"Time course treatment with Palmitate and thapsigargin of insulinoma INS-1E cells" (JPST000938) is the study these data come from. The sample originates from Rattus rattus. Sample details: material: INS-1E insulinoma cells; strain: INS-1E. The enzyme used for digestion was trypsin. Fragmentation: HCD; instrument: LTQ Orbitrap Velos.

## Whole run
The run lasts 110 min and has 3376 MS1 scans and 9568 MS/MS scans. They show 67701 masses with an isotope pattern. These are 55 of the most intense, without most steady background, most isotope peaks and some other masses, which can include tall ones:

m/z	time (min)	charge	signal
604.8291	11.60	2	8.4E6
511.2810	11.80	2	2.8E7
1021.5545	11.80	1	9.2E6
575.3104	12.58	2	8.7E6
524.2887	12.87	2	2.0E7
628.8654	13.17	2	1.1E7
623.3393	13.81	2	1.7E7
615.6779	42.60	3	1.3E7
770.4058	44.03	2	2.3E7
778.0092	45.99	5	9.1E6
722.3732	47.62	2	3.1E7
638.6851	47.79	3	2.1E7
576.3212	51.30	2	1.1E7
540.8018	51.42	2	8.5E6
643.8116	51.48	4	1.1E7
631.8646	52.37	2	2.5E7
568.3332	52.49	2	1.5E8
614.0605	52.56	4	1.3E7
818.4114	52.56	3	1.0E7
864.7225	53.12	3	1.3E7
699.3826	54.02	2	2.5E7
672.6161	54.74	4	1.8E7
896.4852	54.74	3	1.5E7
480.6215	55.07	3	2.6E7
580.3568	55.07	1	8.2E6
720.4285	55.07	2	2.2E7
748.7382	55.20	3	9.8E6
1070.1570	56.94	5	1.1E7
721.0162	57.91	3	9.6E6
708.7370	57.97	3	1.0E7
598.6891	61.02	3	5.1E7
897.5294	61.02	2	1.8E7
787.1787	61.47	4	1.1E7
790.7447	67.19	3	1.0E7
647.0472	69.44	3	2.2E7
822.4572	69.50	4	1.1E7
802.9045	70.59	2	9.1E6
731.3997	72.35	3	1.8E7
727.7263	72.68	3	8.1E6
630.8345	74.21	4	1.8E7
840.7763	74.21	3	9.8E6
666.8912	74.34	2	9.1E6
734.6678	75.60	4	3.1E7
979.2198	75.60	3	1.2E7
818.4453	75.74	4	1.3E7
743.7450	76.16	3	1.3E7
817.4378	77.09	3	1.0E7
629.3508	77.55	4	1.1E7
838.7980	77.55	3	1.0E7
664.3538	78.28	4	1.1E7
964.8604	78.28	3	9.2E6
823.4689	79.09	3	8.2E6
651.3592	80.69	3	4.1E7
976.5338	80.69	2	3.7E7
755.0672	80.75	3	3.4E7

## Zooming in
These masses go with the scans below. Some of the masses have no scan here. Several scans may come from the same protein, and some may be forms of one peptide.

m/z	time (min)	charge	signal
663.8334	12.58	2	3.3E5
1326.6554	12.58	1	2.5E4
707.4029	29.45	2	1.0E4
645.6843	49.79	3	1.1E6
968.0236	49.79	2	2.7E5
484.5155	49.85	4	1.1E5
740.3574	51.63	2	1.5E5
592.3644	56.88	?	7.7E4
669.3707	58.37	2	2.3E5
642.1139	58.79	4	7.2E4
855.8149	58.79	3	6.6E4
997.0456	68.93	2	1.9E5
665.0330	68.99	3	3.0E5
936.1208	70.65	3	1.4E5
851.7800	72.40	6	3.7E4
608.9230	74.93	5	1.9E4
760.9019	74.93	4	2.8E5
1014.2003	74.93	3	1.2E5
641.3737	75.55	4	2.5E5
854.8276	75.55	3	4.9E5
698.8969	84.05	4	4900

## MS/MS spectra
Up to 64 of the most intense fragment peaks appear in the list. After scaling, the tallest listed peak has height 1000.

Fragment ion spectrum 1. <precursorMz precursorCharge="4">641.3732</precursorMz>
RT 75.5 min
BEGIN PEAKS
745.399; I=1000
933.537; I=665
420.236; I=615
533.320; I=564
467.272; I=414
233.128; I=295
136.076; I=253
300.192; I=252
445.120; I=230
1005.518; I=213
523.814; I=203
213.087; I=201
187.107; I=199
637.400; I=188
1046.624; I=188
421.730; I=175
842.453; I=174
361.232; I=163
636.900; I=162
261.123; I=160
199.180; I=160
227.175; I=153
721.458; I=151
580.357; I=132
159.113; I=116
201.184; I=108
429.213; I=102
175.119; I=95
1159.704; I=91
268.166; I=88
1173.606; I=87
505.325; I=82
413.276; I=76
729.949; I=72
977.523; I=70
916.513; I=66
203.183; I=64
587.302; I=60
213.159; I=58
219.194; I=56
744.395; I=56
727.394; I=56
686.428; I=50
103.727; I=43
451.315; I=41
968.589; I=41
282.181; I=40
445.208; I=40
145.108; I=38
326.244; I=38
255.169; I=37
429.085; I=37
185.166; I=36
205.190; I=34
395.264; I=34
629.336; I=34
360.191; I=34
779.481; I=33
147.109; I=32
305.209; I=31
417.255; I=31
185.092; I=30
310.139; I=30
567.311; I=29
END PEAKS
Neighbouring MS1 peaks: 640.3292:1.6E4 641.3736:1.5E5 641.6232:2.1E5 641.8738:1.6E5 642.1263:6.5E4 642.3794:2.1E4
Possible identities: {"[iTRAQ8plex]-DLPDPYVSVLLLPDK[iTRAQ8plex]NR": 0.99}
Annotation: 745.399 b4, 933.537 y5, 420.236 b1, 533.320 b2, 467.272 y5 2+, 233.128 int(PY-CO), 136.076 imm Y, 300.192 int(SVL), 1005.518 b6, 523.814 y6 2+, 213.087 int(PD), 187.107 int(VS), 637.400 y8 2+ iso1, 1046.624 y6, 842.453 b5, 361.232 y3 2+, 636.900 y8 2+, 261.123 int(PY), 199.180 int(LL-CO), 227.175 int(LL), 721.458 y3, 580.357 y7 2+, 159.113 int(VS-CO), 175.119 y1, 1159.704 y7, 1173.606 b8-H2O, 505.325 a2, 413.276 int(SVLL), 729.949 y10 2+, 977.523 a6, 916.513 y5-NH3, 213.159 int(VL), 727.394 b4-H2O, 686.428 y9 2+, 282.181 int(SVL-H2O), 326.244 int(VLL), 185.166 int(VL-CO), 360.191 int(PYV), 779.481 y11 2+, 305.209 tag ion, 185.092 int(PD-CO), 310.139 int(PDP)

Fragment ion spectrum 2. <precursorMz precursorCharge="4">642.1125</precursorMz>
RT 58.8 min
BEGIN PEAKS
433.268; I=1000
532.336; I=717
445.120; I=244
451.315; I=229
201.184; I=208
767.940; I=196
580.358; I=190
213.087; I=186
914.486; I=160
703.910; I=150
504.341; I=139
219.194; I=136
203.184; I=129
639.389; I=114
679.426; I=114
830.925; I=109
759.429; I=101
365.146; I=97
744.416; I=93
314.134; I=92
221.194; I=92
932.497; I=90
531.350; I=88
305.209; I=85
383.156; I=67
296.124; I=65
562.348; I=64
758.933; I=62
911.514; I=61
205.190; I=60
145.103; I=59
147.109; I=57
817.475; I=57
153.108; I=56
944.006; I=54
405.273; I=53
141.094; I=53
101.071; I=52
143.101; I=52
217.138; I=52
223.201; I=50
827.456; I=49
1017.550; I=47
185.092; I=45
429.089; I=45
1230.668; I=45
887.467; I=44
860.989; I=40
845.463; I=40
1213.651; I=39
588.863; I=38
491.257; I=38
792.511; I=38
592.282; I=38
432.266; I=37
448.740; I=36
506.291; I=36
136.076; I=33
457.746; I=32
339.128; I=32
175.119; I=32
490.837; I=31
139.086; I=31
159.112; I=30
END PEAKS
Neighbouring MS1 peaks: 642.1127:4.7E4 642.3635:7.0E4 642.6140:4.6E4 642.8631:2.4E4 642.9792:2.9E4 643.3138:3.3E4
Possible identities: {"[iTRAQ8plex]-QVPDTSVQETDRILVEK[iTRAQ8plex]": 0.99}
Annotation: 433.268 b1, 532.336 b2, 451.315 y1, 767.940 y10 2+, 580.358 y2, 213.087 int(PD), 914.486 b6-H2O, 703.910 y9 2+, 504.341 a2, 639.389 y8 2+, 679.426 y3, 830.925 b12 2+, 759.429 y10-NH3 2+, 744.416 b4, 314.134 int(PDT), 932.497 b6, 531.350 y6 2+, 305.209 tag ion, 296.124 int(PDT-H2O), 562.348 y2-H2O, 758.933 y10-H2O 2+, 911.514 y13 2+, 817.475 y11 2+, 944.006 b14 2+, 405.273 a1, 101.071 imm Q, 827.456 b5-H2O, 1017.550 y15 2+, 185.092 int(PD-CO), 887.467 b13 2+, 860.989 y12 2+, 845.463 b5, 588.863 y7 2+, 792.511 y4

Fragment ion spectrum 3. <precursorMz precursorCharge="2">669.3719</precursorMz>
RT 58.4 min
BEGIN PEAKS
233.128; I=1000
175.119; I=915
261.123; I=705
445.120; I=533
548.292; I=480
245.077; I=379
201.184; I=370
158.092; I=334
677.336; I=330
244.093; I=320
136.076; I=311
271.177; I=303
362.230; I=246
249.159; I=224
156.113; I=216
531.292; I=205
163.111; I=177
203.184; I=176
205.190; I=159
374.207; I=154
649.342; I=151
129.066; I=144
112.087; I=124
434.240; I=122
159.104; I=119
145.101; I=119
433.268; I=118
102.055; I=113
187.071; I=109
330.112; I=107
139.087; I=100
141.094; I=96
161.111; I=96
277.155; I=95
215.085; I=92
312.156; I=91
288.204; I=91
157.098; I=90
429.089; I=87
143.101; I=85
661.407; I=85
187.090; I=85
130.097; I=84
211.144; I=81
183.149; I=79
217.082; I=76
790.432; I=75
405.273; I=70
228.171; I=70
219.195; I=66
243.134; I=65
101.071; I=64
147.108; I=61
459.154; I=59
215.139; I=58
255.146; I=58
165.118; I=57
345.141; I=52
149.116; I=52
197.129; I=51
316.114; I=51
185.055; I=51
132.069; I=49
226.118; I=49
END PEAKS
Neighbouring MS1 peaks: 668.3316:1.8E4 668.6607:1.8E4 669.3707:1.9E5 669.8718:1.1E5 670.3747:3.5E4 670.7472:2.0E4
Possible identities: {"[iTRAQ8plex]-GADELPYLR": 0.99}
Annotation: 175.119 y1, 548.292 b3, 158.092 y1-NH3, 677.336 b4, 136.076 imm Y, 271.177 y2-NH3, 362.230 b1, 531.292 y4-NH3, 374.207 int(LPY), 649.342 a4, 112.087 imm R-NH3, 434.240 y3-NH3, 433.268 b2, 102.055 imm E, 288.204 y2, 661.407 y5, 790.432 b5, 405.273 a2, 316.114 int(ADE)

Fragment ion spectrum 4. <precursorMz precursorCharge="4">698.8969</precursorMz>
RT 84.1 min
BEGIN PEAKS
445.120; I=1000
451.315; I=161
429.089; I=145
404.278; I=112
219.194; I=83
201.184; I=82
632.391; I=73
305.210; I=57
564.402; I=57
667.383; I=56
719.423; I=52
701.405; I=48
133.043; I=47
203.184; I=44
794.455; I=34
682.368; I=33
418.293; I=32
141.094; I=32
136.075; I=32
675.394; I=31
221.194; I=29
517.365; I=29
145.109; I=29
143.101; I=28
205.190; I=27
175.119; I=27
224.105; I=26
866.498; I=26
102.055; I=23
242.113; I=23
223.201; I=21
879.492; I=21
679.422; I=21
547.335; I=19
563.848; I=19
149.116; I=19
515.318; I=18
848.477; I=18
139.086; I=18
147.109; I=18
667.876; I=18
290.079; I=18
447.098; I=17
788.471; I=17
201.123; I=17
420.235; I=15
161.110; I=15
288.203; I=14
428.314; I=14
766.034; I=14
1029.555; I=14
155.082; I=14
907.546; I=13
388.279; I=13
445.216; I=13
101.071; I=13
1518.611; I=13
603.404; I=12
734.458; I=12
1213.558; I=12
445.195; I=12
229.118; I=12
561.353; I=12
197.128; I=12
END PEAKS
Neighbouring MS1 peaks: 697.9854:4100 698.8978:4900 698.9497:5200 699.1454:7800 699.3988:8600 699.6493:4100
Possible identities: {"[iTRAQ8plex]-VLDSFC[Carbamidomethyl]EGLK[iTRAQ8plex]QLDDLK[iTRAQ8plex]": 0.99}
Annotation: 451.315 y1, 404.278 b1, 632.391 b3, 305.210 tag ion, 564.402 y2, 719.423 b4, 701.405 b4-H2O, 133.043 imm C(cam), 794.455 y4, 517.365 b2, 866.498 b5, 102.055 imm E, 879.492 b10 2+, 679.422 y3, 848.477 b5-H2O, 907.546 y5, 101.071 imm Q, 603.404 int(GLK[iTRAQ8plex]), 734.458 y7 2+

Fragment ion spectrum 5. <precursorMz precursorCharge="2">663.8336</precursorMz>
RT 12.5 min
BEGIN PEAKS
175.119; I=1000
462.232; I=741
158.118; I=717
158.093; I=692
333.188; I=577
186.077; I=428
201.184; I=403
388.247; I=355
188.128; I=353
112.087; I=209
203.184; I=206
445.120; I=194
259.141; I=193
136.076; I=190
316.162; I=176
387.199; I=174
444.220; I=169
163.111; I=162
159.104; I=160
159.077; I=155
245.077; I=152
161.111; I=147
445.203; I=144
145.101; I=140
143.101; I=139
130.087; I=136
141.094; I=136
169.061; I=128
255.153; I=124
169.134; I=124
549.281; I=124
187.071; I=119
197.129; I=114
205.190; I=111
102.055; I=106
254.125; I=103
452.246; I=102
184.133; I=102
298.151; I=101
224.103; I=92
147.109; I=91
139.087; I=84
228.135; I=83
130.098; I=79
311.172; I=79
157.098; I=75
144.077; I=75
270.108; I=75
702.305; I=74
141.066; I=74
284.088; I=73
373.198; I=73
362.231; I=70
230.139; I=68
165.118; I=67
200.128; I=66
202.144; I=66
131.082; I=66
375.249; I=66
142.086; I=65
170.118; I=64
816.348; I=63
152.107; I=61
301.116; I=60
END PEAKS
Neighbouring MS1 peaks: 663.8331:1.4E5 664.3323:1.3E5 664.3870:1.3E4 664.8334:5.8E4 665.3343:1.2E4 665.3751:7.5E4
Possible identities: {"[iTRAQ8plex]-M[Oxidation]LNADEGTR": 0.99}
Annotation: 175.119 y1, 462.232 y4, 158.093 y1-NH3, 333.188 y3, 112.087 imm R-NH3, 259.141 y2-NH3, 316.162 y3-NH3, 444.220 y4-H2O, 445.203 y4-NH3, 102.055 imm E, 452.246 b1, 301.116 int(NAD)

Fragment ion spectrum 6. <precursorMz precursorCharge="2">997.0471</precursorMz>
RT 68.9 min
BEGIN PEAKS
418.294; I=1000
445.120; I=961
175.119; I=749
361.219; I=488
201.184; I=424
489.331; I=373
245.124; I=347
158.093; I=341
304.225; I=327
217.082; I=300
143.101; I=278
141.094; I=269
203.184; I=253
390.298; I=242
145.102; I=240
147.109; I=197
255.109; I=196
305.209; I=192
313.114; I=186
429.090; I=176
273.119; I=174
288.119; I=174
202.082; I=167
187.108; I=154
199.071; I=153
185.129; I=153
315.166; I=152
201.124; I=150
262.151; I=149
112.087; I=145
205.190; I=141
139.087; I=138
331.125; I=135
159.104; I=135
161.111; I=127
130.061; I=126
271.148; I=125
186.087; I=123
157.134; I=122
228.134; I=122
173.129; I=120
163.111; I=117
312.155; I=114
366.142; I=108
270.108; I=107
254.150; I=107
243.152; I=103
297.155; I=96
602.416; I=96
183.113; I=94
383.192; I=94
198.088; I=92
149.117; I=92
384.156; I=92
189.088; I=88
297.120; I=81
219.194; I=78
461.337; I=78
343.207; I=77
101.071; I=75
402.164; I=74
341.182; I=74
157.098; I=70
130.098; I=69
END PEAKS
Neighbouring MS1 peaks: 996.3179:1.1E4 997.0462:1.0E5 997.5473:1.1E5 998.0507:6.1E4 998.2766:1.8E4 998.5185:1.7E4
Possible identities: {"[iTRAQ8plex]-LALSEANSLVQSDVSR": 0.90}
Annotation: 418.294 b1, 175.119 y1, 361.219 y3, 489.331 b2, 245.124 y2-NH3, 158.093 y1-NH3, 390.298 a1, 255.109 int(ANS-H2O), 305.209 tag ion, 313.114 int(QSD-H2O), 273.119 int(ANS), 288.119 int(SEA), 315.166 int(NSL), 262.151 y2, 112.087 imm R-NH3, 331.125 int(QSD), 270.108 int(SEA-H2O), 297.155 int(NSL-H2O), 602.416 b3, 461.337 a2, 343.207 y3-H2O, 101.071 imm Q, 402.164 int(SEAN)

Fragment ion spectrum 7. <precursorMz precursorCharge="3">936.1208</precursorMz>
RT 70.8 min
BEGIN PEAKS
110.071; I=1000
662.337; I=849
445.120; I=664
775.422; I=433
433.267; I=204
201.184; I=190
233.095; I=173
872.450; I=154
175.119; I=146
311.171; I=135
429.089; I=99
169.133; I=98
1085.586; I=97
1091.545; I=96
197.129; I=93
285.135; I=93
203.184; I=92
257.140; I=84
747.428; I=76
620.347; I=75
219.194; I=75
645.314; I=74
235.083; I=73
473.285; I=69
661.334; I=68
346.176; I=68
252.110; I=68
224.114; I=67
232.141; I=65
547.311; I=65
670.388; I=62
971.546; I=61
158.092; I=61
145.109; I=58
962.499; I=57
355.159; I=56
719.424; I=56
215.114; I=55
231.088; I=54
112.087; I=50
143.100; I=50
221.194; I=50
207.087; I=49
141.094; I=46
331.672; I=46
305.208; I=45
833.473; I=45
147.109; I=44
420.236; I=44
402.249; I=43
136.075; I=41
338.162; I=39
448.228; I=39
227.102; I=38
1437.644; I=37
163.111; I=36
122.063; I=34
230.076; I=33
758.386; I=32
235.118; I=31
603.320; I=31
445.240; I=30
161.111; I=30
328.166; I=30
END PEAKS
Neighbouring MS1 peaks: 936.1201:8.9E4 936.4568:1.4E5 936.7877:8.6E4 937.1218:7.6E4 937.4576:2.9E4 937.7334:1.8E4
Possible identities: {"[iTRAQ8plex]-QNDIPVNHFAC[Carbamidomethyl]DEENVFAAVGR": 0.99}
Annotation: 110.071 imm H, 662.337 b3, 775.422 b4, 433.267 b1, 175.119 y1, 311.171 int(PVN), 169.133 int(PV-CO), 1085.586 b7, 1091.545 y10, 197.129 int(PV), 285.135 int(HF), 257.140 int(HF-CO), 747.428 a4, 620.347 y6, 645.314 b3-NH3, 473.285 y5, 252.110 int(NH), 224.114 int(NH-CO), 232.141 y2, 547.311 b2, 971.546 b6, 158.092 y1-NH3, 962.499 y9, 719.424 y7, 215.114 y2-NH3, 112.087 imm R-NH3, 305.208 tag ion, 833.473 y8, 402.249 y4, 448.228 int(PVNH), 1437.644 y13, 230.076 int(ND), 758.386 b4-NH3, 603.320 y6-NH3

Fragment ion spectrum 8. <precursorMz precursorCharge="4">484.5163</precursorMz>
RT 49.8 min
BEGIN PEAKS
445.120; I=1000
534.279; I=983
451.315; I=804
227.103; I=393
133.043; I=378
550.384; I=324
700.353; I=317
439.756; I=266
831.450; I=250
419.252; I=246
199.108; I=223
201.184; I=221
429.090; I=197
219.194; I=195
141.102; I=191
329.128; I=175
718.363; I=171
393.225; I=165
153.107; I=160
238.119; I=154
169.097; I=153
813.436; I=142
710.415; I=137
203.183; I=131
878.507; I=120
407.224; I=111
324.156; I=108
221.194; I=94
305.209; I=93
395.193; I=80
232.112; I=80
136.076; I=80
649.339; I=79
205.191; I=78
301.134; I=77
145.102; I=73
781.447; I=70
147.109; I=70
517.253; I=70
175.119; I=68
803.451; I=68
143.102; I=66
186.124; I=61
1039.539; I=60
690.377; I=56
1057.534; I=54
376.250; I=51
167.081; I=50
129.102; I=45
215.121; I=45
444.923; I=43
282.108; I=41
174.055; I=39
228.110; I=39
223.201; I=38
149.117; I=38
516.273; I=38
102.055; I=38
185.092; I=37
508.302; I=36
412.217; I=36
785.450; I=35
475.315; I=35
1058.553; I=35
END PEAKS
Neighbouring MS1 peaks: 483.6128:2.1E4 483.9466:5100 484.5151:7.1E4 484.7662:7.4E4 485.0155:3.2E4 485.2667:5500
Possible identities: {"[iTRAQ8plex]-NDPSLPEPAC[Carbamidomethyl]VK[iTRAQ8plex]": 0.99}
Annotation: 534.279 b2, 451.315 y1, 227.103 int(PE), 133.043 imm C(cam), 550.384 y2, 700.353 b4-H2O, 439.756 y5 2+, 831.450 b5, 419.252 b1, 199.108 int(PE-CO), 141.102 int(PA-CO), 329.128 int(PAC[Carbamidomethyl]), 718.363 b4, 169.097 int(PA), 813.436 b5-H2O, 710.415 y3, 878.507 y5, 324.156 int(PEP), 305.209 tag ion, 395.193 int(PEPA), 781.447 y4, 517.253 b2-NH3, 803.451 a5, 1039.539 b7-H2O, 690.377 a4, 1057.534 b7, 167.081 int(PS-H2O), 228.110 int(PE) iso1, 516.273 b2-H2O, 102.055 imm E, 185.092 int(PS), 1058.553 b7 iso1

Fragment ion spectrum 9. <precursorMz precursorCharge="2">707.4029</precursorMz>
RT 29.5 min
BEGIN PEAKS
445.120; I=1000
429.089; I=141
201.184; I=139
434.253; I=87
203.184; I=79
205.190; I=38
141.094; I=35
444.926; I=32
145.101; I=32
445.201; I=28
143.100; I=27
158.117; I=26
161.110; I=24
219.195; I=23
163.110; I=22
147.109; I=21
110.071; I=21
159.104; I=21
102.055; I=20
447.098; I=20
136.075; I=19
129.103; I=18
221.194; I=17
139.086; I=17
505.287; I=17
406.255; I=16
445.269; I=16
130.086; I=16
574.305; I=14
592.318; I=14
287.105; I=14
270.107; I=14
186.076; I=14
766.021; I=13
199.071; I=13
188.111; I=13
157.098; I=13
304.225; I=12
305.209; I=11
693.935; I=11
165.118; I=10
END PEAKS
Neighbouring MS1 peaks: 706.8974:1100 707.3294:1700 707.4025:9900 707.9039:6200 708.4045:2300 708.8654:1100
Possible identities: unassigned

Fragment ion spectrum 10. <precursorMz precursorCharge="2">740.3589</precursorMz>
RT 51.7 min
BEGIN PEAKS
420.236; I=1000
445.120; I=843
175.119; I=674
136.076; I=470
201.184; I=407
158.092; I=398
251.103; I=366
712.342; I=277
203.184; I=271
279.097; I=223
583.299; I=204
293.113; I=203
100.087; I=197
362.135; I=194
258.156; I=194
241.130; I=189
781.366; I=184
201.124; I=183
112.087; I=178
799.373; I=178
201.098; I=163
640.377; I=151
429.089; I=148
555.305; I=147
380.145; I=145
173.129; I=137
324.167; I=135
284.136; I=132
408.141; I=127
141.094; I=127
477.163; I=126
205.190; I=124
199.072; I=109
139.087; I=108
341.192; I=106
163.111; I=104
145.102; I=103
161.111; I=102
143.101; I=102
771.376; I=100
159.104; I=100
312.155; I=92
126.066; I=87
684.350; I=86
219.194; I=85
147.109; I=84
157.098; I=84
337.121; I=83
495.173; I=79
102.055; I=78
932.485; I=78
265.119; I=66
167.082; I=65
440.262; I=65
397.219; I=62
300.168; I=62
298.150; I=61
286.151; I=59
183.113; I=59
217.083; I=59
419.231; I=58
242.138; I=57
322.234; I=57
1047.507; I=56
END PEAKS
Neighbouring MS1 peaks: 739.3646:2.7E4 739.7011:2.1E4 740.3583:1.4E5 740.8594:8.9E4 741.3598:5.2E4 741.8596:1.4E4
Possible identities: {"[iTRAQ8plex]-DYESLVM[Oxidation]M[Oxidation]R": 0.99}
Annotation: 420.236 b1, 175.119 y1, 136.076 imm Y, 158.092 y1-NH3, 712.342 b3, 583.299 b2, 362.135 int(YES-H2O), 258.156 y2-CH4SO, 781.366 b4-H2O, 112.087 imm R-NH3, 799.373 b4, 555.305 a2, 380.145 int(YES), 771.376 a4, 684.350 a3, 102.055 imm E

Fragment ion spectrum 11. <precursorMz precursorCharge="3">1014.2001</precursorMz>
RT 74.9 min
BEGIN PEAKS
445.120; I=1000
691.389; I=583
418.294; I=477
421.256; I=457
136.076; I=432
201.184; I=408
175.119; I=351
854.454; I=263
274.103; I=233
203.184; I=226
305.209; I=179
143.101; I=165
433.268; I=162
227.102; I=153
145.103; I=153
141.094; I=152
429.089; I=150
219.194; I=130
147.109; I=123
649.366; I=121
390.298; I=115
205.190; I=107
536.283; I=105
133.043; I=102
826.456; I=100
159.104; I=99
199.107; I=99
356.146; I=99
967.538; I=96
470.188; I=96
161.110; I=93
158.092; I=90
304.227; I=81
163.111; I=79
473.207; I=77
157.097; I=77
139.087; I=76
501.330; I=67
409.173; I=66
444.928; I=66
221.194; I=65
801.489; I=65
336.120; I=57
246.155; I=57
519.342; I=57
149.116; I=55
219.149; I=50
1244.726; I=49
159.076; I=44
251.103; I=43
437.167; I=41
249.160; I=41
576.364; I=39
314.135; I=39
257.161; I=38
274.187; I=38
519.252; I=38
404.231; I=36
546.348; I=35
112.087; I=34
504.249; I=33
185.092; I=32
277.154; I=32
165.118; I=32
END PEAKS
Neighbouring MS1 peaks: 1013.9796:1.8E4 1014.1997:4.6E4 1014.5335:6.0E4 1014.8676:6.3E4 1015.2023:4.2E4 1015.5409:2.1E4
Possible identities: {"[iTRAQ8plex]-ITGDYLC[Carbamidomethyl]SPEENIYK[iTRAQ8plex]IDFVR": 0.99}
Annotation: 691.389 b4, 418.294 b1, 421.256 y3, 136.076 imm Y, 175.119 y1, 854.454 b5, 274.103 int(TGD), 305.209 tag ion, 649.366 y5, 390.298 a1, 536.283 y4, 133.043 imm C(cam), 826.456 a5, 356.146 int(PEE), 967.538 b6, 470.188 int(PEEN), 158.092 y1-NH3, 501.330 b2-H2O, 336.120 int(GDY), 519.342 b2, 1244.726 y7, 437.167 int(TGDY), 576.364 b3, 314.135 int(SPE), 257.161 y2-NH3, 274.187 y2, 519.252 y4-NH3, 404.231 y3-NH3, 112.087 imm R-NH3

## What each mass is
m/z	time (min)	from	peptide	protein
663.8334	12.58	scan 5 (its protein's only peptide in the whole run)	[iTRAQ8plex]-M[Oxidation]LNADEGTR	Cd1d (rests on one peptide)
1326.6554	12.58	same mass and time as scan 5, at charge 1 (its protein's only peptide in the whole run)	[iTRAQ8plex]-M[Oxidation]LNADEGTR	Cd1d (rests on one peptide)
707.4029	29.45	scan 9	not assigned	-
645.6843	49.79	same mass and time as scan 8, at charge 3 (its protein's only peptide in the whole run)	[iTRAQ8plex]-NDPSLPEPAC[Carbamidomethyl]VK[iTRAQ8plex]	Nars1 (rests on one peptide)
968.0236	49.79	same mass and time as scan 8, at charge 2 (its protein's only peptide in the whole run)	[iTRAQ8plex]-NDPSLPEPAC[Carbamidomethyl]VK[iTRAQ8plex]	Nars1 (rests on one peptide)
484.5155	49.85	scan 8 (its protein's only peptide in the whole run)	[iTRAQ8plex]-NDPSLPEPAC[Carbamidomethyl]VK[iTRAQ8plex]	Nars1 (rests on one peptide)
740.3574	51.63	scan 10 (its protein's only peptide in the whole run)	[iTRAQ8plex]-DYESLVM[Oxidation]M[Oxidation]R	Dnajc17 (rests on one peptide)
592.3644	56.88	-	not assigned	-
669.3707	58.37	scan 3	[iTRAQ8plex]-GADELPYLR	Pfkfb2
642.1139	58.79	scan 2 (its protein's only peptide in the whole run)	[iTRAQ8plex]-QVPDTSVQETDRILVEK[iTRAQ8plex]	Emc4 (rests on one peptide)
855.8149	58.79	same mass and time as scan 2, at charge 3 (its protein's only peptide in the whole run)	[iTRAQ8plex]-QVPDTSVQETDRILVEK[iTRAQ8plex]	Emc4 (rests on one peptide)
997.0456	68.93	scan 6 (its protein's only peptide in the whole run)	[iTRAQ8plex]-LALSEANSLVQSDVSR	Timm29 (rests on one peptide)
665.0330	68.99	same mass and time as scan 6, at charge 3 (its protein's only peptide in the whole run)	[iTRAQ8plex]-LALSEANSLVQSDVSR	Timm29 (rests on one peptide)
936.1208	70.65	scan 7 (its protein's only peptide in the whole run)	[iTRAQ8plex]-QNDIPVNHFAC[Carbamidomethyl]DEENVFAAVGR	Wdr41 (rests on one peptide)
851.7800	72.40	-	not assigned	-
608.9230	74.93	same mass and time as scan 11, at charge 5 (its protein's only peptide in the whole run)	[iTRAQ8plex]-ITGDYLC[Carbamidomethyl]SPEENIYK[iTRAQ8plex]IDFVR	Unc119 (rests on one peptide)
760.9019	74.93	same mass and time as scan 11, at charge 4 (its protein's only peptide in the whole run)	[iTRAQ8plex]-ITGDYLC[Carbamidomethyl]SPEENIYK[iTRAQ8plex]IDFVR	Unc119 (rests on one peptide)
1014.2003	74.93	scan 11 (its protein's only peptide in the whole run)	[iTRAQ8plex]-ITGDYLC[Carbamidomethyl]SPEENIYK[iTRAQ8plex]IDFVR	Unc119 (rests on one peptide)
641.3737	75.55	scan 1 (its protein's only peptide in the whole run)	[iTRAQ8plex]-DLPDPYVSVLLLPDK[iTRAQ8plex]NR	Esyt1 (rests on one peptide)
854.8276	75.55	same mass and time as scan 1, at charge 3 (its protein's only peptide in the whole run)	[iTRAQ8plex]-DLPDPYVSVLLLPDK[iTRAQ8plex]NR	Esyt1 (rests on one peptide)
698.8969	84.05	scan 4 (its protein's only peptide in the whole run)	[iTRAQ8plex]-VLDSFC[Carbamidomethyl]EGLK[iTRAQ8plex]QLDDLK[iTRAQ8plex]	Hemoglobin fetal subunit beta (P02081) of Bos taurus (or a close relative), a contaminant (rests on one peptide)